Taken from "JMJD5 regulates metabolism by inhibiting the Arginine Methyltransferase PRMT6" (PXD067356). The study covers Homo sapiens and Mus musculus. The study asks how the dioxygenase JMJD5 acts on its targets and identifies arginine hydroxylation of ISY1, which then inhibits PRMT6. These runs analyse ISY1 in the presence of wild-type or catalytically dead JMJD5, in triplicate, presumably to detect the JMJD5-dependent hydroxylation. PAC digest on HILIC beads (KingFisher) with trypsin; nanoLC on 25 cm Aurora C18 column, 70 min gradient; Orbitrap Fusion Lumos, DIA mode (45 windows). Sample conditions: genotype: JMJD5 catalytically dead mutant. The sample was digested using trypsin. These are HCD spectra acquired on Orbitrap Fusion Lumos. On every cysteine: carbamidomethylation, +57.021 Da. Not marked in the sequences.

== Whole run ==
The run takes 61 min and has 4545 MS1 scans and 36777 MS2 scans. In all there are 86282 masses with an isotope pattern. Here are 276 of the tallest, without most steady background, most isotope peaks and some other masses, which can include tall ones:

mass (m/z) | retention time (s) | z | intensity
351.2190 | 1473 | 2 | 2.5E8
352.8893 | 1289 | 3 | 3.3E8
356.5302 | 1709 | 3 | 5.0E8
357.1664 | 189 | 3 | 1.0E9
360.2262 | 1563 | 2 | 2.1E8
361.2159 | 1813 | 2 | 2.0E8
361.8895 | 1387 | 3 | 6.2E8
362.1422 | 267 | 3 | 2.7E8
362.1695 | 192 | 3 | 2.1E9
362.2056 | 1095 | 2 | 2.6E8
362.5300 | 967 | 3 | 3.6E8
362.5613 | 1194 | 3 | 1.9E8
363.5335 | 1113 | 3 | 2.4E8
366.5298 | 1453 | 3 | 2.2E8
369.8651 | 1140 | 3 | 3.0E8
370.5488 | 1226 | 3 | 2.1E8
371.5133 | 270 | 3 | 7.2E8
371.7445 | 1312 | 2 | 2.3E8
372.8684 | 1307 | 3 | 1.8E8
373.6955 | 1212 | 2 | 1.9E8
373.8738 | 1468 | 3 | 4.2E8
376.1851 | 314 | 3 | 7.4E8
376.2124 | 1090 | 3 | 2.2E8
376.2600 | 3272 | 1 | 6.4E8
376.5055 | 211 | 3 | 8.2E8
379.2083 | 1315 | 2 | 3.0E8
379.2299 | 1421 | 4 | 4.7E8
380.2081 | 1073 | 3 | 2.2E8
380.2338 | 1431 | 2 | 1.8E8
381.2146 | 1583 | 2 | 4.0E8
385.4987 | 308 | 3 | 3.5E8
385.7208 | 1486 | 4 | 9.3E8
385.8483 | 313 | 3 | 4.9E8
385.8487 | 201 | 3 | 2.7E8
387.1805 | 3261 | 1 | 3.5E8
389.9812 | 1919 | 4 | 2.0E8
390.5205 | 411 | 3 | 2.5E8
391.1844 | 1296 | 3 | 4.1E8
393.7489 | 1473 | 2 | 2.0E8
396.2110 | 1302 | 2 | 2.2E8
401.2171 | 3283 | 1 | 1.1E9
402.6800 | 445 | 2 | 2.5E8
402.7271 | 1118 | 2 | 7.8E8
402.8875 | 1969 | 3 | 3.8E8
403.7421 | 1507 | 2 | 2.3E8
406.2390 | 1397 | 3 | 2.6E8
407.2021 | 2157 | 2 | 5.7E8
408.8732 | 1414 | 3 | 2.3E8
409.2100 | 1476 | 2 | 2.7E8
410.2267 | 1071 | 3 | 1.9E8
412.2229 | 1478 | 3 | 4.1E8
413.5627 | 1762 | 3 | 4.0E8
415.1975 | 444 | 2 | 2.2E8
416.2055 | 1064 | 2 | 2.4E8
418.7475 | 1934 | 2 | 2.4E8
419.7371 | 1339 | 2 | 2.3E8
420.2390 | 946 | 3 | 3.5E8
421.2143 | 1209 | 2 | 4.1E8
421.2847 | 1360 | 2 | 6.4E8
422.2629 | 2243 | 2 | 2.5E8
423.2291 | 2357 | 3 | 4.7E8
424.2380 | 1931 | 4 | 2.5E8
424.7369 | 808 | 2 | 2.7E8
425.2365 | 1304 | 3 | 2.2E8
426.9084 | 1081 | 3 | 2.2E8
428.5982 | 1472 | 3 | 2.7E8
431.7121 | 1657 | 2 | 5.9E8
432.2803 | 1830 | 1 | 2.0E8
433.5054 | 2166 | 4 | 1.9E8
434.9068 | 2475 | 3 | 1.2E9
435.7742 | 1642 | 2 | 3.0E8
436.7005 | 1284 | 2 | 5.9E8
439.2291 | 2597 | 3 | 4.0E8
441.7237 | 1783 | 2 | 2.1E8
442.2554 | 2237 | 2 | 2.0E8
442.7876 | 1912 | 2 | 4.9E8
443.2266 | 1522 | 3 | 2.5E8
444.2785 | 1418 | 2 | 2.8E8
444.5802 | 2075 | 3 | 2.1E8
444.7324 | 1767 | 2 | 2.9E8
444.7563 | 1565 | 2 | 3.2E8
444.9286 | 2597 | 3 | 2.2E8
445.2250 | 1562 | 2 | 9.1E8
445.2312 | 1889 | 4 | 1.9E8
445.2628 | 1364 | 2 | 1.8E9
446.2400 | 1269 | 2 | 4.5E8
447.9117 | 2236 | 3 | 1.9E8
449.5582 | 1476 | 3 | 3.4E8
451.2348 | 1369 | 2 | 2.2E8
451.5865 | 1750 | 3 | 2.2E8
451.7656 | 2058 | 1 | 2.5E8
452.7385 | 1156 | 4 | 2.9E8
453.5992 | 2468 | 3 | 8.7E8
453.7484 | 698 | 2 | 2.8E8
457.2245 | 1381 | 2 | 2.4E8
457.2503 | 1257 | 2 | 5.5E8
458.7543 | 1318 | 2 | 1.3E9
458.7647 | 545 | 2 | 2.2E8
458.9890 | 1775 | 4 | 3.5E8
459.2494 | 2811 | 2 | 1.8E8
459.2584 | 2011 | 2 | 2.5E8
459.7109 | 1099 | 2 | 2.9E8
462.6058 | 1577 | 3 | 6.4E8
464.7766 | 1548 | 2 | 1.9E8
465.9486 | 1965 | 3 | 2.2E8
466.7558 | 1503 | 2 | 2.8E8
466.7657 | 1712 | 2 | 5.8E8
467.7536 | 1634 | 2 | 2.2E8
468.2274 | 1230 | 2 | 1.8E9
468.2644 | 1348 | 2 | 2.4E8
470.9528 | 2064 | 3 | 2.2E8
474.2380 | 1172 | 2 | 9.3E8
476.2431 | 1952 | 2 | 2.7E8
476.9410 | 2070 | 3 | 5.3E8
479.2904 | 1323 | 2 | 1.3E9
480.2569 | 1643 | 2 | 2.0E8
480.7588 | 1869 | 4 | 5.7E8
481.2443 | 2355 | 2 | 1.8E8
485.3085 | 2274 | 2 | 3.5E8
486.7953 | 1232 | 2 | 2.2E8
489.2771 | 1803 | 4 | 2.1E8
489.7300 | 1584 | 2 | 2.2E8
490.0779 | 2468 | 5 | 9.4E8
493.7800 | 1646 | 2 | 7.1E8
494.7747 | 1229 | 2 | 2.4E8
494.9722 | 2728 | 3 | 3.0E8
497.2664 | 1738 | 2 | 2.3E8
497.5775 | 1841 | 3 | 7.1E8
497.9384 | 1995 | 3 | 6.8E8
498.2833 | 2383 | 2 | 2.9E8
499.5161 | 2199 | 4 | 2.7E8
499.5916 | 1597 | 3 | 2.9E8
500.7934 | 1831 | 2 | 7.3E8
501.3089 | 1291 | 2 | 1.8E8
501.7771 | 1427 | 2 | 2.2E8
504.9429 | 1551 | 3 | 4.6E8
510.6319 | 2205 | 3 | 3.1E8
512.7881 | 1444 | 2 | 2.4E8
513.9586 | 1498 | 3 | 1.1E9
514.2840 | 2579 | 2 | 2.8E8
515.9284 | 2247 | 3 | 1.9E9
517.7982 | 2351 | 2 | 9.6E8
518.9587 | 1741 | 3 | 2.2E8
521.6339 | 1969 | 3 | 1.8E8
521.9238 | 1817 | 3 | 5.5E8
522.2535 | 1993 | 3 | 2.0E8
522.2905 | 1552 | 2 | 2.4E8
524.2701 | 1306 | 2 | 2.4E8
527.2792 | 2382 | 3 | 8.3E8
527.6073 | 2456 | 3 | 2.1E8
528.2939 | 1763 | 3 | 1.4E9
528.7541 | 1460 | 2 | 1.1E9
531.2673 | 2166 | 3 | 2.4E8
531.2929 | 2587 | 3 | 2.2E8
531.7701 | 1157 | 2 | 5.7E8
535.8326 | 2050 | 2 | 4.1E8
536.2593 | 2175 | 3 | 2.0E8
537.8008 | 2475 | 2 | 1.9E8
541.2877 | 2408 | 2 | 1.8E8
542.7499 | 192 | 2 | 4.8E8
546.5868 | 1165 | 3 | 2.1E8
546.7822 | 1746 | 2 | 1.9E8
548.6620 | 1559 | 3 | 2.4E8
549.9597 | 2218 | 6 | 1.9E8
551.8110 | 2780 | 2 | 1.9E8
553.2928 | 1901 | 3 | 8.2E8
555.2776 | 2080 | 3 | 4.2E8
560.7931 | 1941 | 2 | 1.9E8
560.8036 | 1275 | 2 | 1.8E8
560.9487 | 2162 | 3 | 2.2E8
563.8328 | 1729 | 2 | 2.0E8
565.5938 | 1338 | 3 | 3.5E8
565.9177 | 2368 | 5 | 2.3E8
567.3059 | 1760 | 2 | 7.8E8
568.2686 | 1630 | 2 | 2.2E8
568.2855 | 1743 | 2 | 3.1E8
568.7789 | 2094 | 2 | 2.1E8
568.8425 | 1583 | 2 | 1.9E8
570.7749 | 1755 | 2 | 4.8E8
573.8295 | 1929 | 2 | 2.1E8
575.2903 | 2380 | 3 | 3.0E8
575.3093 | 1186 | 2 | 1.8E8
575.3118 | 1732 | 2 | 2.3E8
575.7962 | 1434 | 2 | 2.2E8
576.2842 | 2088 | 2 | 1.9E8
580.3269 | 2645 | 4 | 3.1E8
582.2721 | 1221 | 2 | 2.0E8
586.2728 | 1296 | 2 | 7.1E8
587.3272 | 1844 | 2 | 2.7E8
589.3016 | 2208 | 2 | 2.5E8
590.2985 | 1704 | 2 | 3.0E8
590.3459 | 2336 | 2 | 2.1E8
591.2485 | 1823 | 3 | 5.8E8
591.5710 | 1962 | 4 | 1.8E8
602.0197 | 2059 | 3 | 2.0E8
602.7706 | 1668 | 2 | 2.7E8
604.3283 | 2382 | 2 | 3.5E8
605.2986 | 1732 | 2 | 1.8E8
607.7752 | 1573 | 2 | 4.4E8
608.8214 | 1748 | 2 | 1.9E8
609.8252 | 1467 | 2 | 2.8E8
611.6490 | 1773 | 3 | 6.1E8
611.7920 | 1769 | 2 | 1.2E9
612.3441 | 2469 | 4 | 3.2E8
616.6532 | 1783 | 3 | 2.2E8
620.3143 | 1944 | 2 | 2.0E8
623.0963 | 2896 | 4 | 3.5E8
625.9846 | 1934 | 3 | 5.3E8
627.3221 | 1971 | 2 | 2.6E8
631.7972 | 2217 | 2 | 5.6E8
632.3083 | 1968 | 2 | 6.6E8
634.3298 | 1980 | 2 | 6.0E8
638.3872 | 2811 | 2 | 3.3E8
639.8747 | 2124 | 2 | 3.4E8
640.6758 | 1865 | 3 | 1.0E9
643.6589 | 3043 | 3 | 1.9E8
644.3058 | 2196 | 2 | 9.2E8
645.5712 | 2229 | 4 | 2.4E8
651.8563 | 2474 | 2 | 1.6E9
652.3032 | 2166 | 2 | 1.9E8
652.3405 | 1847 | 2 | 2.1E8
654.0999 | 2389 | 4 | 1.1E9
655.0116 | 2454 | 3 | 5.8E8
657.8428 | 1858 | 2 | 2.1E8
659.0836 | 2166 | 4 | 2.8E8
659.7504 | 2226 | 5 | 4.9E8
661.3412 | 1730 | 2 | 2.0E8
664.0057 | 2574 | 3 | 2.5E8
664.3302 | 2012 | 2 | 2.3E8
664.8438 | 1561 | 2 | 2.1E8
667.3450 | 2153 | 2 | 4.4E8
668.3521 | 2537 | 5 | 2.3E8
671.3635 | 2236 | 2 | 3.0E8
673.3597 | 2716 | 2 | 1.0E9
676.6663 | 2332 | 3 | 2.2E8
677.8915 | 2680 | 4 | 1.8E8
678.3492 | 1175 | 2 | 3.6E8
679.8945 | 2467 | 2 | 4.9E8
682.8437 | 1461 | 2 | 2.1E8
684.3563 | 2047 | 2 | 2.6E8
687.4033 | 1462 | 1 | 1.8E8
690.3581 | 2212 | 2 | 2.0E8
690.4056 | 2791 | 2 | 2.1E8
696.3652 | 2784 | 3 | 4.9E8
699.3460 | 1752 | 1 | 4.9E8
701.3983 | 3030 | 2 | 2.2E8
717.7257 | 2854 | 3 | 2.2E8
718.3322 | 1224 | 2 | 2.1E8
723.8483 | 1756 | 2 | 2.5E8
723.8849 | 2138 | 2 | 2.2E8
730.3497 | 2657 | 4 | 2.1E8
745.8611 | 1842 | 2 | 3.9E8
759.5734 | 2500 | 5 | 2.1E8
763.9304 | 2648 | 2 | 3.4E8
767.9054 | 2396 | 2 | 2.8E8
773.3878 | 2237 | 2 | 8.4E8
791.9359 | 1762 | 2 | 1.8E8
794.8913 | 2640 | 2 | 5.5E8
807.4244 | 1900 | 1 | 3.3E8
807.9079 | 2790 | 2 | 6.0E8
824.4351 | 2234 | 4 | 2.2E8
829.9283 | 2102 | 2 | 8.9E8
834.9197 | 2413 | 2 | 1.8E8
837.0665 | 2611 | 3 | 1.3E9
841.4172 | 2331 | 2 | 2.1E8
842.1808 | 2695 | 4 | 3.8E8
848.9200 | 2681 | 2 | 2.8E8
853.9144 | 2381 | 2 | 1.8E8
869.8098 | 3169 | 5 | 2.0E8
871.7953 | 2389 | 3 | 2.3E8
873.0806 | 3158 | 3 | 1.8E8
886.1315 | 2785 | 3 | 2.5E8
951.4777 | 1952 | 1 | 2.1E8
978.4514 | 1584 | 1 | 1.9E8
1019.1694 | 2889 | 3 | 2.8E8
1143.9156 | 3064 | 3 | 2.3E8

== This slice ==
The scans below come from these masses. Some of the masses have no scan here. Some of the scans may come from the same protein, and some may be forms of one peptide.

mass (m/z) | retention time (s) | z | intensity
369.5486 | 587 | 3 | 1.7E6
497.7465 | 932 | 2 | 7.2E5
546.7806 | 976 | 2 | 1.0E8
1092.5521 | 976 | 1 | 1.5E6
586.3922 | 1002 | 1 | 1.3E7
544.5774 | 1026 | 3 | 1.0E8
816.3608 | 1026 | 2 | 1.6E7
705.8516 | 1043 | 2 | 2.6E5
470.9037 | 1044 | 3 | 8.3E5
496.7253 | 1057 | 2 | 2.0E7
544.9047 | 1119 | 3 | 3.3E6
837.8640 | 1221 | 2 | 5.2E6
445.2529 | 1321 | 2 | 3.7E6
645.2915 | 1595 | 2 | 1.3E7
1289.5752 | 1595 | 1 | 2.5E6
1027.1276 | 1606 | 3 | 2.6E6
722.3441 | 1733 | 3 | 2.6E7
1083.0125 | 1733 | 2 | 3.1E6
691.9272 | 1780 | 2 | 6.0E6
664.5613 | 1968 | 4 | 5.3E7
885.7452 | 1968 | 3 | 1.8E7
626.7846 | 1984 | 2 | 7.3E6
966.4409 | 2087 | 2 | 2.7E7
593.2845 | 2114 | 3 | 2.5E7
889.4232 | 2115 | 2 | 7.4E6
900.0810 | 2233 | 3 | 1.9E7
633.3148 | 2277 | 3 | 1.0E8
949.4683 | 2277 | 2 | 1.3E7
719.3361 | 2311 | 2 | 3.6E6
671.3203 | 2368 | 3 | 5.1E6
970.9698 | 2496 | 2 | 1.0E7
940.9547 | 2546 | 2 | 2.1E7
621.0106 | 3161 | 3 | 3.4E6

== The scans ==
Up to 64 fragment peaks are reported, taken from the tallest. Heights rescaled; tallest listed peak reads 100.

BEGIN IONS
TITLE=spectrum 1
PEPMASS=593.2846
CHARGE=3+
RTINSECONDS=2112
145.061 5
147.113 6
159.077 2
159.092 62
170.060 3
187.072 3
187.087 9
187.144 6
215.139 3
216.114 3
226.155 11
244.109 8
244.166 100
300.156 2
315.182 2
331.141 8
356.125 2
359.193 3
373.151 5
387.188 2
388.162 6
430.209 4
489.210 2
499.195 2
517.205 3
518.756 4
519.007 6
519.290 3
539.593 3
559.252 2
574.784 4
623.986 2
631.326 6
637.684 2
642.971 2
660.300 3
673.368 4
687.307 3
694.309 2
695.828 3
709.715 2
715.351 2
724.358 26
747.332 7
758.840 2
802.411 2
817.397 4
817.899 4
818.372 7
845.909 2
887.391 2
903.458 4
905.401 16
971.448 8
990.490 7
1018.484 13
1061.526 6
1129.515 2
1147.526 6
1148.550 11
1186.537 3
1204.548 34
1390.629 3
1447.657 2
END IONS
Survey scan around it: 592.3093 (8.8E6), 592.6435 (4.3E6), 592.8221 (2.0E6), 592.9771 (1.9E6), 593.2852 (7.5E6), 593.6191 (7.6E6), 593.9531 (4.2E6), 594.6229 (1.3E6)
Peaks accounted for:
ion	m/z
y1	147.113
y2	244.166
y3	359.193
y5	673.368
y6	802.411
y7	903.458
y8	990.490
y9	1061.526
y10	1148.550
y10++	574.784
y11++	631.326
y13++	724.358
y14++	817.397
y15++	845.909
b2	145.061
b3	331.141
b4	388.162
b5	517.205
y2-H2O	226.155
y13-H2O++	715.351
b5-H2O	499.195
b14-H2O++	758.840
a5	489.210
internal SA	159.077
internal GE	187.072
internal GW-CO	216.114
internal GW	244.109
internal GEL	300.156
internal WK	315.182
internal WGE	373.151
internal GELS	387.188
internal WKD	430.209
internal EWKD	559.252
immonium W	159.092
y14++ isotope	817.899
Best hit: SGWGELSASTEWKDPK
Reliability: confident, 99%
Runners-up: none

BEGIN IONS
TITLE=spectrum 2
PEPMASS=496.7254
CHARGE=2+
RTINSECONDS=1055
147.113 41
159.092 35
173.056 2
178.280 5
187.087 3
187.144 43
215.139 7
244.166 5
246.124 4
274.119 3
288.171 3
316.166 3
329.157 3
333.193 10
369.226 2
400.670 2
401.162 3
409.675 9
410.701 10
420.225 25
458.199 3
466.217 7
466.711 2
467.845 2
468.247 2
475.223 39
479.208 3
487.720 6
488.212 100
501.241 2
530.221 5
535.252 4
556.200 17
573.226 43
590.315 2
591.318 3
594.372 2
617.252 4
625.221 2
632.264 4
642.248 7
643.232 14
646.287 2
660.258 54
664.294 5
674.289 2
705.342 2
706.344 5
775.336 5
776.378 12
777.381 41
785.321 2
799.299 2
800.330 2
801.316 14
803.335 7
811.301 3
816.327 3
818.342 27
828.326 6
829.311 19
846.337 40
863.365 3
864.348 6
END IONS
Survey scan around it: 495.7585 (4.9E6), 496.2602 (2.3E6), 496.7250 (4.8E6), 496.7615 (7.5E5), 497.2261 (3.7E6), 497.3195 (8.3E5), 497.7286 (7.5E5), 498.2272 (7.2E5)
Peaks accounted for:
ion	m/z
y1	147.113
y2	333.193
y3	420.225
y4	535.252
y5	664.294
y6++	410.701
b1	173.056
b2	329.157
b3	458.199
b4	573.226
b5	660.258
b6	846.337
y2-NH3	316.166
y5-H2O	646.287
b4-NH3	556.200
b5-H2O	642.248
b5-NH3	643.232
b6-H2O	828.326
b6-NH3	829.311
a5	632.264
a6	818.342
p-H2O++	487.720
p-NH3++	488.212
internal SW-CO	246.124
internal SW	274.119
immonium W	159.092
Best hit: [Carbamyl]-EREDSWK
Reliability: likely, 65%
Runners-up: none

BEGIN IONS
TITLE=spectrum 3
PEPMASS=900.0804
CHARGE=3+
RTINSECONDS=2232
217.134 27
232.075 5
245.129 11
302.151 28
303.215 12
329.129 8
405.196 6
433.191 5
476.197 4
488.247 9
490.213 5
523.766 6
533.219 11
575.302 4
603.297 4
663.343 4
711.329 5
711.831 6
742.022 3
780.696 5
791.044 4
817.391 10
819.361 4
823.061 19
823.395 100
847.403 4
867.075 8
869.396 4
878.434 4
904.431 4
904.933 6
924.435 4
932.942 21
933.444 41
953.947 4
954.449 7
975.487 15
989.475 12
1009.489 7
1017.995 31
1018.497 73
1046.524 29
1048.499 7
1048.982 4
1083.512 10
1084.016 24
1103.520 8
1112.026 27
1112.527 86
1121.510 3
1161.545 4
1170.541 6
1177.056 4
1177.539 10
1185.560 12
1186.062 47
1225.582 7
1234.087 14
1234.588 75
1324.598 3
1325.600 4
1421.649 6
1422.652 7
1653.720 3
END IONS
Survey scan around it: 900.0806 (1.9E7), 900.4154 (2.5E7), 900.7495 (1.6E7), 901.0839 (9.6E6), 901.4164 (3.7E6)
Peaks accounted for:
ion	m/z
y2	303.215
y6	663.343
y8	878.434
y9	975.487
y9++	488.247
y10	1046.524
y10++	523.766
y11	1161.545
y16++	847.403
y17++	904.431
y18++	932.942
y19++	989.475
y20++	1017.995
y21++	1083.512
y22++	1112.026
y23++	1185.560
y24++	1234.087
y24+++	823.061
b2	232.075
b3	329.129
b4	476.197
b5	533.219
y18-NH3++	924.435
y20-NH3++	1009.489
y22-NH3++	1103.520
y23-NH3++	1177.056
y24-NH3++	1225.582
internal PFG	302.151
internal MPFG	433.191
internal PFGMG	490.213
internal PFGMGL	603.297
y17++ isotope	904.933
y18++ isotope	933.444
y20++ isotope	1018.497
y21++ isotope	1084.016
Best hit: [Carbamyl]-GMPFGMGLGNTSRSTDAPSQSTGDRK
Reliability: probable, 85%
Runners-up: none

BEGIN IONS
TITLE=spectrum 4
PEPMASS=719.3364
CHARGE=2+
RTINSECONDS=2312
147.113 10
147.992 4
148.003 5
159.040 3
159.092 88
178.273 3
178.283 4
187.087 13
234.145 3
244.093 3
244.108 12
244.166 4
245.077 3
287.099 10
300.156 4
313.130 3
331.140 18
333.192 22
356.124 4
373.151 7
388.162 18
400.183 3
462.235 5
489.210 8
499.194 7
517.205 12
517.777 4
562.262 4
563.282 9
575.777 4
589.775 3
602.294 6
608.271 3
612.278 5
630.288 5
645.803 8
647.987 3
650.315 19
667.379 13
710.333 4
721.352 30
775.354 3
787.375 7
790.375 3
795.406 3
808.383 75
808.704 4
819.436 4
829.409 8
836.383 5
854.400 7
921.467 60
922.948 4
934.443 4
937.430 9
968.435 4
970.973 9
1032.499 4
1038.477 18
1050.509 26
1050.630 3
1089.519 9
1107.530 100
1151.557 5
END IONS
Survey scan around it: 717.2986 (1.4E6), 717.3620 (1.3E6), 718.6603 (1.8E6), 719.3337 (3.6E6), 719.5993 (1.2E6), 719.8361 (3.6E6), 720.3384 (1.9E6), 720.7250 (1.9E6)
Against scan 1, this peptide measures about 340.17 Da lighter. Recurring here: that scan's b3, b4, b5 and y1. Shifted by that mass: that scan's y5 to 333.192 (y2 here), y6 to 462.235 (y3 here), y7 to 563.282 (y4 here), y8 to 650.315 (y5 here), y9 to 721.352 (y6 here).
Peaks accounted for:
ion	m/z
y1	147.113
y2	333.192
y3	462.235
y4	563.282
y5	650.315
y6	721.352
y7	808.383
y8	921.467
y9	1050.509
y10	1107.530
b3	331.140
b4	388.162
b5	517.205
b6	630.288
y7-H2O	790.375
y9-H2O	1032.499
y10-H2O	1089.519
b3-H2O	313.130
b5-H2O	499.194
b6-H2O	612.278
a5	489.210
a6	602.294
p-H2O++	710.333
internal GW	244.108
internal GEL	300.156
internal WGE	373.151
immonium W	159.092
Best hit: SGWGELSASTEWK
Reliability: confident, 99%
Runners-up: none

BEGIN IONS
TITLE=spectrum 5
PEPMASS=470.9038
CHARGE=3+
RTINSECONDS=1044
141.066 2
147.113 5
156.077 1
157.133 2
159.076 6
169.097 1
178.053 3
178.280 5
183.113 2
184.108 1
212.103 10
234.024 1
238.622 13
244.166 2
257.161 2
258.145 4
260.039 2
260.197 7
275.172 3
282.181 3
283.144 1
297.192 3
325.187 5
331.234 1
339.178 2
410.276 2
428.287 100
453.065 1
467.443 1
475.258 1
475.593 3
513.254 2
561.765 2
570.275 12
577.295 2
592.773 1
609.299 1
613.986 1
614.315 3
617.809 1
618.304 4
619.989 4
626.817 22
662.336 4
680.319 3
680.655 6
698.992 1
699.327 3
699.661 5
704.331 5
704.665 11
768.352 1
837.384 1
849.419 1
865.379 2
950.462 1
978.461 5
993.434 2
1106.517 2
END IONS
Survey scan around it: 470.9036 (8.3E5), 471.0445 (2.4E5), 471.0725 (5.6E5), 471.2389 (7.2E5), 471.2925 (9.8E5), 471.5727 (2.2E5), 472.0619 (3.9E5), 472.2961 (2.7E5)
Peaks accounted for:
ion	m/z
y1	147.113
y2	275.172
y6	768.352
y8++	513.254
y9++	570.275
y10++	626.817
y11++	662.336
b2	159.076
y2-H2O	257.161
y2-NH3	258.145
y9-NH3++	561.765
y10-H2O++	617.809
y10-NH3++	618.304
b2-H2O	141.066
a3	244.166
Best hit: SALNTRYSNEQK
Reliability: confident, 99%
Runners-up: none

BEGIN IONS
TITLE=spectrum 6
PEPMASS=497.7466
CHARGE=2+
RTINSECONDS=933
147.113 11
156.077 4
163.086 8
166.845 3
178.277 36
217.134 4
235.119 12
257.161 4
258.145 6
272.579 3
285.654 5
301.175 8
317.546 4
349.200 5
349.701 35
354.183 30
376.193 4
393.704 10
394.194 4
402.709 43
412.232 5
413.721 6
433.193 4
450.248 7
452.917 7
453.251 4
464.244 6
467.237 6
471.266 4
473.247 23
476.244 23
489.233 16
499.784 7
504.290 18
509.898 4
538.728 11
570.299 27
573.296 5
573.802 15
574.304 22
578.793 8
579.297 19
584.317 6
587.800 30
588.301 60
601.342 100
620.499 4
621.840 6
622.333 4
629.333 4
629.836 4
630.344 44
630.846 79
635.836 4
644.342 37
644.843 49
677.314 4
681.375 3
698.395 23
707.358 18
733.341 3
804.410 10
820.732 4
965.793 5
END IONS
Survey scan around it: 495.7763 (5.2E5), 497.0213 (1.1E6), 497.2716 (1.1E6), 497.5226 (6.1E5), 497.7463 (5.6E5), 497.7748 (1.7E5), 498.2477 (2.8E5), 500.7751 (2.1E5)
Peaks accounted for: no assignments
Best hit: unidentified

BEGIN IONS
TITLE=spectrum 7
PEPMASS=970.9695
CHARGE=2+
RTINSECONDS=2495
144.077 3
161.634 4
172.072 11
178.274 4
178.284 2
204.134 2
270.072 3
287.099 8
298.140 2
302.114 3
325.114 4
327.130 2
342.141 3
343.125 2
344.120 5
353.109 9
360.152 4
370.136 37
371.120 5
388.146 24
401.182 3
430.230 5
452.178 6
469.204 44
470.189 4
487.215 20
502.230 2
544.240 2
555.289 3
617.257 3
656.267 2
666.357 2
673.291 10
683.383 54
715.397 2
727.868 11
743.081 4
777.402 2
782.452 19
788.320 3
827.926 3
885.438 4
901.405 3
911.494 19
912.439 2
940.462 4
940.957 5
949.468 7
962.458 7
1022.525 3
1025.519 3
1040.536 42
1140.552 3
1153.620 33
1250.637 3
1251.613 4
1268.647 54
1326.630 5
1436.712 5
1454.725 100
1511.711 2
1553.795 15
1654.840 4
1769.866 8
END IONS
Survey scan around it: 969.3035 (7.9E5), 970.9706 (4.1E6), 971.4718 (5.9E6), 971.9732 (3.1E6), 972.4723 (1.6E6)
Peaks accounted for:
ion	m/z
y2	204.134
y4	430.230
y6	683.383
y7	782.452
y8	911.494
y9	1040.536
y10	1153.620
y11	1268.647
y12	1454.725
y12++	727.868
y13	1553.795
y13++	777.402
y14	1654.840
y14++	827.926
y15	1769.866
y15++	885.438
b1	172.072
b2	287.099
b3	388.146
b4	487.215
b5	673.291
b6	788.320
b7	901.405
b12	1511.711
y6-NH3	666.357
y9-H2O	1022.525
y11-H2O	1250.637
y11-NH3	1251.613
y12-H2O	1436.712
b2-NH3	270.072
b3-H2O	370.136
b3-NH3	371.120
b4-H2O	469.204
b4-NH3	470.189
b5-NH3	656.267
a1	144.077
a3	360.152
p-NH3++	962.458
internal WD	302.114
internal VWD	401.182
internal DTVW	502.230
internal WDIE	544.240
Best hit: [Carbamyl]-QDTVWDIEEVPRPEGK
Reliability: probable, 90%
Runners-up: none

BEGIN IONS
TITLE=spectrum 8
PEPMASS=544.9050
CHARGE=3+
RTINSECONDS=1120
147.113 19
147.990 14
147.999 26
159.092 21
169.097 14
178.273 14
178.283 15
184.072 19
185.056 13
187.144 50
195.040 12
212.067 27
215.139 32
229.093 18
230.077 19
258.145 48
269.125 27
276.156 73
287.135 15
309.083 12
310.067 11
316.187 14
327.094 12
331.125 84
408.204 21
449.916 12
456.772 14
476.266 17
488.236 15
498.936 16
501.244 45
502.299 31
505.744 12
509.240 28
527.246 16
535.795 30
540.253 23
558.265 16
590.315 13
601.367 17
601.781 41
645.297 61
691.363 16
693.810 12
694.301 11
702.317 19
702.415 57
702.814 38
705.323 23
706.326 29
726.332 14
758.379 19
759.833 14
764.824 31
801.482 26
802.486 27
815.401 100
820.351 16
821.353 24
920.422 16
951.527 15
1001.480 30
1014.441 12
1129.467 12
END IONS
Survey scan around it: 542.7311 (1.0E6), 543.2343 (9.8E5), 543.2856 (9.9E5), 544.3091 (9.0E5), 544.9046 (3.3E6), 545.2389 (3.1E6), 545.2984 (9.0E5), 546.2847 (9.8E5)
Peaks accounted for:
ion	m/z
y1	147.113
y2	276.156
y4	488.236
y7	758.379
y8	815.401
y8++	408.204
y9	1001.480
y9++	501.244
y10++	558.265
y11++	601.781
y12++	645.297
y13++	702.814
y14++	759.833
b2	229.093
y2-H2O	258.145
y13-H2O++	693.810
y13-NH3++	694.301
b2-NH3	212.067
b3-NH3	327.094
internal NN[Deamidated]	230.077
immonium W	159.092
Best hit: NNN[Deamidated]SSNWGGGRPDEK
Reliability: probable, 90%
Runners-up: NN[Deamidated]NSSNWGGGRPDEK (unlikely, 5%)
Positional isomers that this scan does not fully resolve.

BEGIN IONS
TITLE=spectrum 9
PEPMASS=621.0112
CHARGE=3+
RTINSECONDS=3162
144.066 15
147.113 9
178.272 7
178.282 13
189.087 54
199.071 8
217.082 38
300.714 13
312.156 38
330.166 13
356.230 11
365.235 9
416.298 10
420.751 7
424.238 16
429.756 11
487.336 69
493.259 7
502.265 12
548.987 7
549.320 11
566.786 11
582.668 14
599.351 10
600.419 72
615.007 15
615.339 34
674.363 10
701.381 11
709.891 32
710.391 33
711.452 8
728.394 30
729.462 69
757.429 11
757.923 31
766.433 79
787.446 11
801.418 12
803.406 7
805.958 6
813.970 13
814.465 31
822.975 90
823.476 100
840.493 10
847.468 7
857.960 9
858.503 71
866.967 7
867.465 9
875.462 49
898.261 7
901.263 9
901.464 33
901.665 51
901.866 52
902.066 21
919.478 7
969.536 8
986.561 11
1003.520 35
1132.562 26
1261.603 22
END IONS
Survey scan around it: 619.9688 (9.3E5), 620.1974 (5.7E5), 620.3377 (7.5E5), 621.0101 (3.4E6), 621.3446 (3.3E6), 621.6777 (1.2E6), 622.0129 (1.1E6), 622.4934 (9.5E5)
Peaks accounted for:
ion	m/z
y1	147.113
y3	416.298
y4	487.336
y5	600.419
y5++	300.714
y6	729.462
y6++	365.235
y7	858.503
y7++	429.756
y8	986.561
y11++	709.891
y12++	766.433
y13++	822.975
y13+++	548.987
y14+++	582.668
b2	217.082
b3	330.166
b5	599.351
b6	728.394
b7	875.462
b8	1003.520
b8++	502.265
b9	1132.562
b9++	566.786
b10	1261.603
b13++	801.418
b14++	857.960
y6-H2O	711.452
y6-H2O++	356.230
y7-H2O	840.493
y7-H2O++	420.751
y8-NH3	969.536
y11-NH3++	701.381
y12-H2O++	757.429
y12-NH3++	757.923
y13-H2O++	813.970
y13-NH3++	814.465
b2-H2O	199.071
b3-H2O	312.156
b8-H2O++	493.259
a2	189.087
a7	847.468
p-H2O+++	615.007
p-NH3+++	615.339
y13+++ isotope	549.320
y11++ isotope	710.391
y13++ isotope	823.476
Best hit: DTLLREFQEEIARLK
Reliability: confident, 99%
Runners-up: none

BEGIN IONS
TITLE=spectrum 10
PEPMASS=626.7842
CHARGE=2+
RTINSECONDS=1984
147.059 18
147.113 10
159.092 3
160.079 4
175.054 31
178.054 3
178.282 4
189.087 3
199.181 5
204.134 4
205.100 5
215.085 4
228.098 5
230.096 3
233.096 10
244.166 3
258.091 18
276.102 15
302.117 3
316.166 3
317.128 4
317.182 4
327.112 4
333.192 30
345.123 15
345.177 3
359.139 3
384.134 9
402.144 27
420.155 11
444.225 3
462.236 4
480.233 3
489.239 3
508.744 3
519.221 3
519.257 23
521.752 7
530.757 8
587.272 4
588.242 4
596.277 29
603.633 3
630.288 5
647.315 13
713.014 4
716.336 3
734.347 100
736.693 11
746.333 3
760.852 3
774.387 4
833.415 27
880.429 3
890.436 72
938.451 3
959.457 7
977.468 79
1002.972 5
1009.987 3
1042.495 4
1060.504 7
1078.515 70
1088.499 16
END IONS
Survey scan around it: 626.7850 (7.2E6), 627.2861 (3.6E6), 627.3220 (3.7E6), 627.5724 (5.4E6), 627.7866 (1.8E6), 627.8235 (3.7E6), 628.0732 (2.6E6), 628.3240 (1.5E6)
Peaks accounted for:
ion	m/z
y1	147.113
y2	333.192
y3	462.236
y4	519.257
y5	647.315
y6	734.347
y7	833.415
y8	890.436
y9	977.468
y9++	489.239
y10	1078.515
b1	175.054
b2	276.102
b4	420.155
b5	519.221
y2-NH3	316.166
y3-H2O	444.225
y5-NH3	630.288
y6-H2O	716.336
y9-H2O	959.457
y9-H2O++	480.233
y10-H2O	1060.504
y10-H2O++	530.757
b2-H2O	258.091
b3-H2O	345.123
b4-H2O	402.144
b6-H2O	588.242
a1	147.059
internal TS	189.087
internal TSGV	345.177
immonium W	159.092
Best hit: [Carbamyl]-MTSGVSQGEWK
Reliability: probable, 85%
Runners-up: none

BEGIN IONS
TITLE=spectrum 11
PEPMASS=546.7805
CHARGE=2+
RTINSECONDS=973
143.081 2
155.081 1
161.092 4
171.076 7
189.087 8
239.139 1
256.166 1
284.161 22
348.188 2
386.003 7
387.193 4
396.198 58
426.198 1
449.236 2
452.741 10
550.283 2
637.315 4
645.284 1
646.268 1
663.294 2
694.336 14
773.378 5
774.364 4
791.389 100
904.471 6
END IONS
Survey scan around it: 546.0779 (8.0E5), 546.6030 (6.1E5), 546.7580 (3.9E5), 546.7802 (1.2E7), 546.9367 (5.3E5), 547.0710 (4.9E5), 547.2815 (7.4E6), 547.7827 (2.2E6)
Peaks accounted for:
ion	m/z
y3	348.188
y4	449.236
y5	550.283
y6	637.315
y7	694.336
y8	791.389
y8++	396.198
y9	904.471
y9++	452.741
b2	189.087
y8-H2O	773.378
y8-NH3	774.364
y8-H2O++	387.193
b2-H2O	171.076
b3-H2O	284.161
a2	161.092
internal PG	155.081
Best hit: STLPGSTTSNK
Reliability: confident, 99%
Runners-up: none

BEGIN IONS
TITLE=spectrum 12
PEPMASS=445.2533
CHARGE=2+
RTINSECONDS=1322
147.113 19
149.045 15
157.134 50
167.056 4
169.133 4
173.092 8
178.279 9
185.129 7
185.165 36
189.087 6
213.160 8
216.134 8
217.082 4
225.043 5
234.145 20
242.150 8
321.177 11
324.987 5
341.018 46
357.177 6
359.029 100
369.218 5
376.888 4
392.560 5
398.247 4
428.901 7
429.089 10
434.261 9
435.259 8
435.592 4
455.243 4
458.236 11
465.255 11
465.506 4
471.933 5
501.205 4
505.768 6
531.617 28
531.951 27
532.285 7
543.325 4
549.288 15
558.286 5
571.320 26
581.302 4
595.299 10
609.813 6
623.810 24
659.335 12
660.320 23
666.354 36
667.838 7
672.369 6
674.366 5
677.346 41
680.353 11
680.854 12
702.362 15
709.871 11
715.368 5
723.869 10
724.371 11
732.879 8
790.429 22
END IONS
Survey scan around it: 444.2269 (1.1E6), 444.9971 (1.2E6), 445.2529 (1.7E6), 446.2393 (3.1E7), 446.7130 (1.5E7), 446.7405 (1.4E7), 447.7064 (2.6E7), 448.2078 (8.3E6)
Peaks accounted for:
ion	m/z
y1	147.113
y2	234.145
y3	321.177
y4	434.261
y5	549.288
y6	677.346
y7	790.429
b2	213.160
y2-H2O	216.134
y6-H2O	659.335
y6-NH3	660.320
a2	185.165
internal LQD	357.177
Best hit: VLQDLSSK
Reliability: confident, 99%
Runners-up: none

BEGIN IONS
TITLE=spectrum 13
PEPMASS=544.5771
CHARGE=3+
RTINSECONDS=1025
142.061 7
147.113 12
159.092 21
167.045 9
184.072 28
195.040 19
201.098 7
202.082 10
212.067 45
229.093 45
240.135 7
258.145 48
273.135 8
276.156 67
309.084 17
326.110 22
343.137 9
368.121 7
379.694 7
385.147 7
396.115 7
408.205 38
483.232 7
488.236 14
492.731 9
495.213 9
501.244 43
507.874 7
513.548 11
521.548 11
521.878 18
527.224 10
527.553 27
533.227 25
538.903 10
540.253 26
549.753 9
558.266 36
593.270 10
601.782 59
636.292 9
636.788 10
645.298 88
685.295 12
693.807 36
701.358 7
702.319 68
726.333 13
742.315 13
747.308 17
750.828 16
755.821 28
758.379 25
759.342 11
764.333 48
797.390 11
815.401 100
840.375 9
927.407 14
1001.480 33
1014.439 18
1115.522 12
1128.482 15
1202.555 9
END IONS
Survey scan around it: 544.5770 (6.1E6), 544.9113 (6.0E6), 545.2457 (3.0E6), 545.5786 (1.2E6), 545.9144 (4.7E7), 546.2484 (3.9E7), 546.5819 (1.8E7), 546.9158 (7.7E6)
Against scan 8, this peptide measures about 0.98 Da lighter. The peaks in common include that scan's y7, y8, y8++, y9, y9++, y10++, y11++ and y12++. Shifted by that mass, divided by the ion's charge: that scan's y13++ to 702.319, y14++ to 759.342.
Peaks accounted for:
ion	m/z
y1	147.113
y2	276.156
y4	488.236
y6	701.358
y7	758.379
y7++	379.694
y8	815.401
y8++	408.205
y9	1001.480
y9++	501.244
y10	1115.522
y10++	558.266
y11	1202.555
y11++	601.782
y12++	645.298
y13++	702.319
y14++	759.342
b2	229.093
b3	343.137
y2-H2O	258.145
y8-H2O	797.390
y9-NH3++	492.731
y10-NH3++	549.753
y11-NH3++	593.270
y12-H2O++	636.292
y12-NH3++	636.788
y13-NH3++	693.807
y14-NH3++	750.828
b2-NH3	212.067
b3-NH3	326.110
a2	201.098
p-NH3+++	538.903
internal NS-H2O	184.072
internal NS	202.082
immonium W	159.092
Best hit: NNNSSNWGGGRPDEK
Reliability: confident, 99%
Runners-up: none

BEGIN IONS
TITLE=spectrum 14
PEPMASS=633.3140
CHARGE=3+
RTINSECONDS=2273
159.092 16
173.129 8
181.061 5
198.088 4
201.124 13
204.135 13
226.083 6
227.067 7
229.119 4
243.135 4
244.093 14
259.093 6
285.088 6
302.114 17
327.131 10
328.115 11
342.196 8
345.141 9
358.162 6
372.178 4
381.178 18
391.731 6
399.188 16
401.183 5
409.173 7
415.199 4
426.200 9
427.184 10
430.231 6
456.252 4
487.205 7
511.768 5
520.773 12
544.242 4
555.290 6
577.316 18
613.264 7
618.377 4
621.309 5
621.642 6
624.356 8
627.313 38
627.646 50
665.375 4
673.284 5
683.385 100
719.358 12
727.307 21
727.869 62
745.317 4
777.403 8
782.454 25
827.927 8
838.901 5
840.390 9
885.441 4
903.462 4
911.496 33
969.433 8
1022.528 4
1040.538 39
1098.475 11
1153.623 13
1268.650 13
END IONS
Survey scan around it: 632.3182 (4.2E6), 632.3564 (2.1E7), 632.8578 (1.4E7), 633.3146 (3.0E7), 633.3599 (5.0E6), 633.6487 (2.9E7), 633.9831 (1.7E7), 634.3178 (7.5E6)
Compared with scan 7, this peptide measures about 43.00 Da lighter. Shared peaks include that scan's y8, y9, y10, y11, y12++, y13++, y14++ and y15++. Shifted by that mass: that scan's b2 to 244.093, b3 to 345.141, b6 to 745.317.
Peaks accounted for:
ion	m/z
y2	204.135
y4	430.231
y6	683.385
y6++	342.196
y7	782.454
y7++	391.731
y8	911.496
y8++	456.252
y9	1040.538
y9++	520.773
y10	1153.623
y10++	577.316
y11	1268.650
y12++	727.869
y13++	777.403
y14++	827.927
y15++	885.441
b2	244.093
b3	345.141
b6	745.317
y6-H2O	665.375
y9-H2O	1022.528
y9-H2O++	511.768
y12-NH3++	719.358
b2-H2O	226.083
b2-NH3	227.067
b3-H2O	327.131
b3-NH3	328.115
b4-H2O	426.200
b4-NH3	427.184
b5-NH3	613.264
b6-H2O	727.307
b7-H2O	840.390
b8-H2O	969.433
b9-H2O	1098.475
b14-H2O++	838.901
p-H2O+++	627.313
p-NH3+++	627.646
internal TV-CO	173.129
internal TV	201.124
internal DI	229.119
internal IE	243.135
internal EE	259.093
internal WD	302.114
internal DIE	358.162
internal IEE	372.178
internal VWD	401.183
internal WDI	415.199
internal DIEE	487.205
internal WDIE	544.242
immonium W	159.092
Best hit: QDTVWDIEEVPRPEGK
Reliability: confident, 99%
Runners-up: none

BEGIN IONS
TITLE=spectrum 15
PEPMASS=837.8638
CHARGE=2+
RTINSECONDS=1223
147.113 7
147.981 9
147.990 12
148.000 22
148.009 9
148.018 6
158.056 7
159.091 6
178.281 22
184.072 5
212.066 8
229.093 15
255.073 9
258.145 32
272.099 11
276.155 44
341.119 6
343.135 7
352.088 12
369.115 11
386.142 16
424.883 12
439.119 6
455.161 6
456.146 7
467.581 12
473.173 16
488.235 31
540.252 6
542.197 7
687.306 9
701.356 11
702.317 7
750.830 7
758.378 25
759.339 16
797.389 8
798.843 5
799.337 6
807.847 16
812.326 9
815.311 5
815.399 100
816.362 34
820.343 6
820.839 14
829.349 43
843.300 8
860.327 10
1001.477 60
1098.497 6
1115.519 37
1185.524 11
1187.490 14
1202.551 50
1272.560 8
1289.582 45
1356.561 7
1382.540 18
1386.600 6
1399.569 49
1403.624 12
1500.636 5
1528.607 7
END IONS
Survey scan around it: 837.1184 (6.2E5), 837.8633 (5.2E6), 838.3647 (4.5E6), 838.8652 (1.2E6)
Compared with scan 13, this peptide measures about 43.00 Da heavier. Recurring here: that scan's y6, y7, y8, y9, y10, y11, y13++ and y14++. Moved by the same mass: that scan's b2 to 272.099, b3 to 386.142.
Peaks accounted for:
ion	m/z
y1	147.113
y2	276.155
y4	488.235
y6	701.356
y7	758.378
y8	815.399
y9	1001.477
y10	1115.519
y11	1202.551
y12	1289.582
y13	1403.624
y13++	702.317
y14++	759.339
b1	158.056
b2	272.099
b3	386.142
b4	473.173
b7	860.327
b11	1187.490
b13	1399.569
b14	1528.607
y2-H2O	258.145
y8-H2O	797.389
y10-NH3	1098.497
y11-NH3	1185.524
y12-NH3	1272.560
y13-NH3	1386.600
y14-NH3	1500.636
y14-NH3++	750.830
b2-NH3	255.073
b3-NH3	369.115
b4-H2O	455.161
b4-NH3	456.146
b5-H2O	542.197
b7-NH3	843.300
b13-NH3	1382.540
p-NH3++	829.349
internal NN	229.093
immonium W	159.091
Best hit: [Carbamyl]-NNNSSNWGGGRPDEK
Reliability: likely, 80%
Runners-up: none

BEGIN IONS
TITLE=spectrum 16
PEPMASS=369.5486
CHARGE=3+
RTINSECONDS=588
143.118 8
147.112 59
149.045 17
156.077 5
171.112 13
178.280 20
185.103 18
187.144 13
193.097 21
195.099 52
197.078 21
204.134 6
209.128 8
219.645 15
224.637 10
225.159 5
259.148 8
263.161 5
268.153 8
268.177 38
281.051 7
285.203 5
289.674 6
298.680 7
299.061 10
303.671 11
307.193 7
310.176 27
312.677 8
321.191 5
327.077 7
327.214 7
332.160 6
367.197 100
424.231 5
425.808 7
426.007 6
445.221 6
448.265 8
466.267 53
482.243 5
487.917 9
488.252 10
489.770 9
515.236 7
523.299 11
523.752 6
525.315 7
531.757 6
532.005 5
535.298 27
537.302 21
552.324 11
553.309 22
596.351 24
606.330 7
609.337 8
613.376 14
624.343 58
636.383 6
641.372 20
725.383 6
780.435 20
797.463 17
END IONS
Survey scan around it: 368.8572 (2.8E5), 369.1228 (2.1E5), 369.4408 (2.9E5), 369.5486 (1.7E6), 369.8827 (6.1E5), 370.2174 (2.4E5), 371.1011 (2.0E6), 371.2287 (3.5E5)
Peaks accounted for:
ion	m/z
y1	147.112
y2	310.176
y3	367.197
y4	466.267
y5	537.302
y7	725.383
y9++	489.770
b2	285.203
b6	641.372
b6++	321.191
b8	797.463
y6-H2O	606.330
b2-NH3	268.177
b5-H2O	552.324
b5-NH3	553.309
b8-NH3	780.435
a6	613.376
internal AV-CO	143.118
internal AV	171.112
Best hit: KRPTSAVGYK
Reliability: confident, 99%
Runners-up: none

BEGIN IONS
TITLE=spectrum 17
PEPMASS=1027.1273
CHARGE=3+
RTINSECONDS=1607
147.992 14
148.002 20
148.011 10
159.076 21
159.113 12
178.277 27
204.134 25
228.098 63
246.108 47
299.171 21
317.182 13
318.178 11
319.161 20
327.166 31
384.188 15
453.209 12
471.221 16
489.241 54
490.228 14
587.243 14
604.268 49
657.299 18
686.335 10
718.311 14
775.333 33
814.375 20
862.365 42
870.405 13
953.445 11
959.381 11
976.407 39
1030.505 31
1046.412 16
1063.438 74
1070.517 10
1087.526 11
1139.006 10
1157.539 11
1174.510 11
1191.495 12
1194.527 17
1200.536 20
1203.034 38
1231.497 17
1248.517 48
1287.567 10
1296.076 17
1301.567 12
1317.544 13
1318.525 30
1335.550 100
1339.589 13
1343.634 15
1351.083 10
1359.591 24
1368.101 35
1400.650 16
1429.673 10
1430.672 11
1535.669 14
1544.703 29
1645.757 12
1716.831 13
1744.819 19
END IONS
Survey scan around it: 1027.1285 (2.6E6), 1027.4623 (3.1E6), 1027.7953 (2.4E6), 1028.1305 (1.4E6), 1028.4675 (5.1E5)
Peaks accounted for:
ion	m/z
y2	204.134
y3	319.161
y5	490.228
y6	604.268
y7	718.311
y8	775.333
y9	862.365
y10	976.407
y11	1063.438
y12	1191.495
y13	1248.517
y14	1335.550
y16	1535.669
y24++	1139.006
y26++	1203.034
y27++	1296.076
y28++	1339.589
y29++	1368.101
b2	159.076
b3	246.108
b11	1030.505
b12	1087.526
b16	1429.673
b17	1544.703
b18	1645.757
b19	1744.819
y6-NH3	587.243
y10-NH3	959.381
y11-NH3	1046.412
y13-NH3	1231.497
y14-H2O	1317.544
y14-NH3	1318.525
y26-NH3++	1194.527
y27-NH3++	1287.567
y29-NH3++	1359.591
b3-H2O	228.098
b4-H2O	327.166
b5-H2O	384.188
b6-H2O	471.221
b7-H2O	657.299
b18-H2O++	814.375
a19	1716.831
b16 isotope	1430.672
Best hit: TGSVGSWGAARGPSGTDTVSGQSNSGNNGNN[Deamidated]GK
Reliability: possible, 50%
Runners-up: TGSVGSWGAARGPSGTDTVSGQSNSGNN[Deamidated]GNNGK (possible, 40%); TGSVGSWGAARGPSGTDTVSGQSNSGNNGN[Deamidated]NGK (unlikely, 5%)
Positional isomers that this scan does not fully resolve.

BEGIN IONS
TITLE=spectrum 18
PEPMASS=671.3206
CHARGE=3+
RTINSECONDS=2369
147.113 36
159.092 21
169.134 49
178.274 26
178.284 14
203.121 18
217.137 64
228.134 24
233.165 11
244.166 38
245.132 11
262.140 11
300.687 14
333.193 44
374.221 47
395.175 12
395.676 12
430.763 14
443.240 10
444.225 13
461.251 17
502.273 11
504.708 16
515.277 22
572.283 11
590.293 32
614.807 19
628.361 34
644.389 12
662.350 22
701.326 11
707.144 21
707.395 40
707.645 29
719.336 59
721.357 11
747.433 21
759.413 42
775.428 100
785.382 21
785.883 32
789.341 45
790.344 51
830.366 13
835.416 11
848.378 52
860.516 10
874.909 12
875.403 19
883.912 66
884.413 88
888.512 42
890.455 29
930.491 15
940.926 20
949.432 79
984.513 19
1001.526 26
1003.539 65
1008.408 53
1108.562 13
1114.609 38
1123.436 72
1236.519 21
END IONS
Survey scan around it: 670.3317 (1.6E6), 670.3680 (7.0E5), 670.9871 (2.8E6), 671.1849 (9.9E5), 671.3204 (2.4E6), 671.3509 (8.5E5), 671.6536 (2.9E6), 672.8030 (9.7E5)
Peaks accounted for:
ion	m/z
y1	147.113
y2	333.193
y3	461.251
y4	590.293
y5	719.336
y6	848.378
y7	1008.408
y7++	504.708
y8	1123.436
y9	1236.519
y13++	883.912
y14++	949.432
b2	245.132
b4	515.277
b5	628.361
b6	775.428
b7	888.512
b8	1003.539
b8++	502.273
y3-H2O	443.240
y3-NH3	444.225
y4-H2O	572.283
y5-H2O	701.326
y6-H2O	830.366
y13-H2O++	874.909
y13-NH3++	875.403
y14-NH3++	940.926
a2	217.137
a6	747.433
a7	860.516
immonium W	159.092
y13++ isotope	884.413
Best hit: IMNRLFLDCEEEQWK isolated at M+1
Reliability: confident, 99%
Runners-up: none

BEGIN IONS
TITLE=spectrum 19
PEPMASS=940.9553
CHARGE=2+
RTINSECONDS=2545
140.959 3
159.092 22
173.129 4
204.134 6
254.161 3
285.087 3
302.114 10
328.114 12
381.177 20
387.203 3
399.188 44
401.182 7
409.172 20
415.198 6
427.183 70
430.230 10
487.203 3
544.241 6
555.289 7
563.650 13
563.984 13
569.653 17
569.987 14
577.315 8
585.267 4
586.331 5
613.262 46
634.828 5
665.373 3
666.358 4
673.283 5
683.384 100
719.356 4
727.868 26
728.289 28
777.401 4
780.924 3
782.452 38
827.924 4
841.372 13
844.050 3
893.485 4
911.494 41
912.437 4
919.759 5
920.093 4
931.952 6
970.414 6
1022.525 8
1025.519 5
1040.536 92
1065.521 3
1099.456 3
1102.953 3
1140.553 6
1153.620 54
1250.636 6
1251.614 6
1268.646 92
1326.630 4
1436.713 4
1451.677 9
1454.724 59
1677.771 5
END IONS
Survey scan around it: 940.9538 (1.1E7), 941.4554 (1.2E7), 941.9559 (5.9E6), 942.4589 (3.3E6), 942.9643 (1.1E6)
Relative to scan 14, the neutral mass is about 17.02 Da lighter. Recurring here: that scan's y8, y9, y10, y10++, y11, y12++, y13++ and y14++. Moved by the same mass: scan 14's b3 to 328.114, b6 to 728.289.
Peaks accounted for:
ion	m/z
y2	204.134
y4	430.230
y5	586.331
y6	683.384
y7	782.452
y8	911.494
y9	1040.536
y10	1153.620
y10++	577.315
y11	1268.646
y11++	634.828
y12	1454.724
y12++	727.868
y13++	777.401
y14++	827.924
b3	328.114
b4	427.183
b5	613.262
b6	728.289
b7	841.372
b8	970.414
b9	1099.456
b12	1451.677
b14	1677.771
y6-H2O	665.373
y6-NH3	666.358
y8-H2O	893.485
y9-H2O	1022.525
y11-H2O	1250.636
y11-NH3	1251.614
y12-H2O	1436.713
y12-NH3++	719.356
b4-H2O	409.172
a4	399.188
a5	585.267
p-H2O++	931.952
internal PR	254.161
internal WD	302.114
internal TVW	387.203
internal VWD	401.182
internal WDI	415.198
internal DIEE	487.203
internal WDIE	544.241
immonium W	159.092
Best hit: [Gln->pyro-Glu]-QDTVWDIEEVPRPEGK
Reliability: confident, 99%
Runners-up: none

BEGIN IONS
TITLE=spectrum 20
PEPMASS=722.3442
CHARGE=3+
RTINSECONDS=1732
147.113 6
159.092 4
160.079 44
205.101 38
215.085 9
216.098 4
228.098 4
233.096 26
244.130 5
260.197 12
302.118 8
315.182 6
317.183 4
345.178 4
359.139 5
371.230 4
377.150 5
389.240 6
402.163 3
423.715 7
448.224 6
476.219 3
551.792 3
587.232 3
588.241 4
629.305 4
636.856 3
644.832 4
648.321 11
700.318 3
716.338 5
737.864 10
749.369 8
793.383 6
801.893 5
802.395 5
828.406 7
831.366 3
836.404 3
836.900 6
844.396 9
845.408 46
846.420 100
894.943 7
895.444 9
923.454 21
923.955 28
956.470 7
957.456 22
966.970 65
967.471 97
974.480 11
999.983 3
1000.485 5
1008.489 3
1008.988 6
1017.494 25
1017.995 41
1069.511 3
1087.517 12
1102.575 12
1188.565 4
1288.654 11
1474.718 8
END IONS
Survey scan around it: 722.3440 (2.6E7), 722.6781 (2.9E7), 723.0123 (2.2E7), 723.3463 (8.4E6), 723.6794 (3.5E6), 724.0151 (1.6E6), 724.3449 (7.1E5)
Peaks accounted for:
ion	m/z
y1	147.113
y2	260.197
y3	389.240
y6	648.321
y7	749.369
y8	846.420
y8++	423.715
y9	974.480
y10	1102.575
y10++	551.792
y11	1288.654
y11++	644.832
y13	1474.718
y13++	737.864
y14++	801.893
y15++	845.408
y16++	894.943
y17++	923.454
y18++	966.970
y19++	1017.494
b2	233.096
b4	377.150
b5	476.219
y3-H2O	371.230
y8-H2O	828.406
y9-H2O	956.470
y9-NH3	957.456
y14-NH3++	793.383
y15-H2O++	836.404
y15-NH3++	836.900
y19-H2O++	1008.489
y19-NH3++	1008.988
b2-H2O	215.085
b3-H2O	302.118
b4-H2O	359.139
b13-NH3++	700.318
a2	205.101
a5	448.224
p-H2O+++	716.338
internal SQ	216.098
internal SGV	244.130
internal WK	315.182
internal TSGV	345.178
internal SQGE	402.163
internal PTGSDE	587.232
immonium W	159.092
y14++ isotope	802.395
y16++ isotope	895.444
y17++ isotope	923.955
y18++ isotope	967.471
y19++ isotope	1017.995
Best hit: MTSGVSQGEWKQPTGSDELK
Reliability: confident, 99%
Runners-up: none

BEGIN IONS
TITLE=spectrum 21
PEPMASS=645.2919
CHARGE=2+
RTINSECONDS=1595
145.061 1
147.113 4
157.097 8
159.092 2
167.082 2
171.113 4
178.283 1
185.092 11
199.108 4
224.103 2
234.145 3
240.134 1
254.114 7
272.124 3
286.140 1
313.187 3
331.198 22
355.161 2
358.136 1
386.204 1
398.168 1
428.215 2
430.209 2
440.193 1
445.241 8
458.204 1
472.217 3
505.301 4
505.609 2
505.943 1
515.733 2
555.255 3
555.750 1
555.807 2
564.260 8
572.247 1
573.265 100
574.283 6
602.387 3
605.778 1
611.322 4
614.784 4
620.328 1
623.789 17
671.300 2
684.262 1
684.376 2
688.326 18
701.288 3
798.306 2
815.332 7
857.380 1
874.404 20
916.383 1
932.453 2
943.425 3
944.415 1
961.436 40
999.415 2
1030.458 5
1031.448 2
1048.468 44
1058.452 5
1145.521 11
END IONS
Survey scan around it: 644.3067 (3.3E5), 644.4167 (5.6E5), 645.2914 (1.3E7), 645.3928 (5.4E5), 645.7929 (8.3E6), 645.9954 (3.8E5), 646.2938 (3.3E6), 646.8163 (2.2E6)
Peaks accounted for:
ion	m/z
y1	147.113
y2	234.145
y3	331.198
y4	445.241
y5	574.283
y6	688.326
y7	874.404
y8	961.436
y9	1048.468
y10	1145.521
y10++	573.265
b1	145.061
y3-H2O	313.187
y4-NH3	428.215
y6-NH3	671.300
y7-NH3	857.380
y8-H2O	943.425
y8-NH3	944.415
y8-H2O++	472.217
y9-H2O	1030.458
y9-NH3	1031.448
y9-H2O++	515.733
y10-H2O++	564.260
b2-H2O	224.103
b4-H2O	398.168
internal PS-CO	157.097
internal PS-H2O	167.082
internal PS	185.092
internal PSS-H2O	254.114
internal PSS	272.124
internal NEN	358.136
internal PSSW	458.204
internal PSSWN	572.247
internal PSSWNE	701.288
immonium W	159.092
Best hit: [Carbamyl]-TPSSWNENPSK
Reliability: probable, 90%
Runners-up: none

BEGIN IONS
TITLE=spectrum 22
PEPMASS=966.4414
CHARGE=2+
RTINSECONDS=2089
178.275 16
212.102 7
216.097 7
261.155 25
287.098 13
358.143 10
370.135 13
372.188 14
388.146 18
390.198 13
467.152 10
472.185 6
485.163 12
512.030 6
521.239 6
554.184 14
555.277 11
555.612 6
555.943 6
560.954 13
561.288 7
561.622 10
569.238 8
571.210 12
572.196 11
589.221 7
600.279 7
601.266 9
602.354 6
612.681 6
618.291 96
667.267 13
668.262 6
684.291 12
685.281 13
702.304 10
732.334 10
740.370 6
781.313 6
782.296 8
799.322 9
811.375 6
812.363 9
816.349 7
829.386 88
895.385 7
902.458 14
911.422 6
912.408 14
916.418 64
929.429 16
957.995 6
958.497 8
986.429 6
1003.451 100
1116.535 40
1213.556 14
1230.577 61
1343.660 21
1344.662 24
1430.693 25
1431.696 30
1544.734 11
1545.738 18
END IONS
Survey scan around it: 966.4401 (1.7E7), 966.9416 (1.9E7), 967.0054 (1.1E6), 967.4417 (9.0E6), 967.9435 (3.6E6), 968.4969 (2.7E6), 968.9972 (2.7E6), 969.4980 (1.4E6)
Peaks accounted for:
ion	m/z
y2	261.155
y3	390.198
y4	521.239
y5	618.291
y6	732.334
y7	829.386
y8	916.418
y9	1003.451
y10	1116.535
y11	1230.577
y12	1343.660
y13	1430.693
y14	1544.734
b3	287.098
b4	388.146
b6	589.221
b7	702.304
b8	816.349
b9	929.429
y3-H2O	372.188
y5-H2O	600.279
y5-NH3	601.266
y7-H2O	811.375
y7-NH3	812.363
y9-NH3	986.429
y11-NH3	1213.556
b4-H2O	370.135
b5-NH3	485.163
b6-H2O	571.210
b6-NH3	572.196
b7-H2O	684.291
b7-NH3	685.281
b8-NH3	799.322
b9-H2O	911.422
b9-NH3	912.408
internal PN	212.102
internal NT	216.097
internal PME	358.143
internal NPME	472.185
internal PNPME	569.238
y12 isotope	1344.662
y13 isotope	1431.696
y14 isotope	1545.738
Best hit: N[Deamidated]GNTNSLNLSSPNPMENK
Reliability: probable, 85%
Runners-up: NGN[Deamidated]TNSLNLSSPNPMENK (unlikely, 15%)
Positional isomers that this scan does not fully resolve.

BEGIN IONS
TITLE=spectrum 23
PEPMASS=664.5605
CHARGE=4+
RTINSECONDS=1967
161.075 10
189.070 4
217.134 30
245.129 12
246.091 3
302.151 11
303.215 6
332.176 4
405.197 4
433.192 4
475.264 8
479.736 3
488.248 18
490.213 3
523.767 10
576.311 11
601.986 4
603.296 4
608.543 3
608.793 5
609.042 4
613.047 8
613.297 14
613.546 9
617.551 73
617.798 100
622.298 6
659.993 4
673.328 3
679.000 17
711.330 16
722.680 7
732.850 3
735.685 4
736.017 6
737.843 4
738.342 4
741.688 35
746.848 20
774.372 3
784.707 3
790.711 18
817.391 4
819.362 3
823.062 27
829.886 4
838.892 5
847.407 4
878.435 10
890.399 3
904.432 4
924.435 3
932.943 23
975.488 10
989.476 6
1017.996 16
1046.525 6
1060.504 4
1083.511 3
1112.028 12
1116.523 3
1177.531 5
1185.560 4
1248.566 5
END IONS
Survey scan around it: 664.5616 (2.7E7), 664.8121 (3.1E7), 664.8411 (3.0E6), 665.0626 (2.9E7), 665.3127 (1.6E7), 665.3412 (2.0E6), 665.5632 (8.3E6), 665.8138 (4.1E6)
Compared with scan 3, the neutral mass is about 43.01 Da lighter. Shared peaks include that scan's y17++, y18++, y19++, y20++, y21++, y22++, y23++ and y24+++. Moved by the same mass: that scan's b2 to 189.070, b4 to 433.192, b5 to 490.213.
Peaks accounted for:
ion	m/z
y2	303.215
y4	475.264
y5	576.311
y6++	332.176
y8	878.435
y9	975.488
y9++	488.248
y10	1046.525
y10++	523.767
y16++	847.407
y17++	904.432
y17+++	603.296
y18++	932.943
y18+++	622.298
y19++	989.476
y19+++	659.993
y20++	1017.996
y20+++	679.000
y21++	1083.511
y21+++	722.680
y22++	1112.028
y22+++	741.688
y23++	1185.560
y23+++	790.711
y24+++	823.062
y24++++	617.551
b2	189.070
b4	433.192
b5	490.213
y7-NH3	774.372
y9-NH3++	479.736
y16-NH3++	838.892
y18-NH3++	924.435
a2	161.075
a4	405.197
internal PF-CO	217.134
internal PF	245.129
internal GMG	246.091
internal PFG	302.151
y24++++ isotope	617.798
Best hit: GMPFGMGLGNTSRSTDAPSQSTGDRK
Reliability: confident, 99%
Runners-up: none

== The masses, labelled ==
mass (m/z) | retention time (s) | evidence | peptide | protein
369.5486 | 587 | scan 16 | KRPTSAVGYK | KIF3C
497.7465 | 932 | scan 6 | unassigned | -
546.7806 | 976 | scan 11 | STLPGSTTSNK | TNRC6B
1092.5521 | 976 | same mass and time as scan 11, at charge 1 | STLPGSTTSNK | TNRC6B
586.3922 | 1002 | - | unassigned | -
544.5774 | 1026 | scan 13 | NNNSSNWGGGRPDEK | TNRC6B
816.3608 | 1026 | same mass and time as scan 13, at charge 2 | NNNSSNWGGGRPDEK | TNRC6B
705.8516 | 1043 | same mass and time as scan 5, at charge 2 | SALNTRYSNEQK | ETAA1
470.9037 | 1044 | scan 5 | SALNTRYSNEQK | ETAA1
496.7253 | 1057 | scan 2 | [Carbamyl]-EREDSWK (uncertain) | TNRC6B, if the peptide is right
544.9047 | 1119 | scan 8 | NNN[Deamidated]SSNWGGGRPDEK (site uncertain) | TNRC6B
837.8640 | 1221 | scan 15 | [Carbamyl]-NNNSSNWGGGRPDEK (uncertain) | TNRC6B, if the peptide is right
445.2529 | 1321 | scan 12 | VLQDLSSK | ETAA1
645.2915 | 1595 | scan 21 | [Carbamyl]-TPSSWNENPSK | TNRC6B
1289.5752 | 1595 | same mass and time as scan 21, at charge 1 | [Carbamyl]-TPSSWNENPSK | TNRC6B
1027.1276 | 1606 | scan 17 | TGSVGSWGAARGPSGTDTVSGQSNSGNNGNN[Deamidated]GK (site uncertain) | TNRC6B
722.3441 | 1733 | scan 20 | MTSGVSQGEWKQPTGSDELK | TNRC6B
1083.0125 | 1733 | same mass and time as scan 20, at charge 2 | MTSGVSQGEWKQPTGSDELK | TNRC6B
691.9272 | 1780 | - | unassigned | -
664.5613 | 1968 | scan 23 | GMPFGMGLGNTSRSTDAPSQSTGDRK | TNRC6B
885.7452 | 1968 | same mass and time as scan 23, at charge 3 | GMPFGMGLGNTSRSTDAPSQSTGDRK | TNRC6B
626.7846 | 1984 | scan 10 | [Carbamyl]-MTSGVSQGEWK | TNRC6B
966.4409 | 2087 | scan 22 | N[Deamidated]GNTNSLNLSSPNPMENK (site uncertain) | TNRC6B
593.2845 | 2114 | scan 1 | SGWGELSASTEWKDPK | TNRC6B
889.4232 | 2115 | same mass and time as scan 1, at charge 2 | SGWGELSASTEWKDPK | TNRC6B
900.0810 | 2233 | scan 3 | [Carbamyl]-GMPFGMGLGNTSRSTDAPSQSTGDRK | TNRC6B
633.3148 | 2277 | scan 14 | QDTVWDIEEVPRPEGK | TNRC6B
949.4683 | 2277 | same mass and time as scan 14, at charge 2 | QDTVWDIEEVPRPEGK | TNRC6B
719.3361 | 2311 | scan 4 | SGWGELSASTEWK | TNRC6B
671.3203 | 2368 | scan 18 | IMNRLFLDCEEEQWK isolated at M+1 | KIF3C
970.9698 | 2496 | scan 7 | [Carbamyl]-QDTVWDIEEVPRPEGK | TNRC6B
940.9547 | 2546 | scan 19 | [Gln->pyro-Glu]-QDTVWDIEEVPRPEGK | TNRC6B
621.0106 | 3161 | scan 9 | DTLLREFQEEIARLK | KIF3C

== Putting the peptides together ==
- Scans 1, 3, 4, 7, 8, 10, 11, 13, 14, 17, 19, 20, 21, 22 and 23: 11 peptides of Trinucleotide repeat-containing gene 6B protein (TNRC6B, Q9UPQ9). These scans cover residues 229-239, 375-451, 502-521, 630-645, 678-693 and 703-728 of its 1833 residues. Scans 2 and 15 may belong here too.
- Scans 5 and 12: 2 peptides of Ewing's tumor-associated antigen 1 (ETAA1, Q9NY74). These scans cover residues 443-450 and 522-533 of its 926 residues.
- Scans 9, 16 and 18: 3 peptides of Kinesin-like protein KIF3C (KIF3C, O14782). These scans cover residues 377-391, 646-660 and 676-685 of its 793 residues.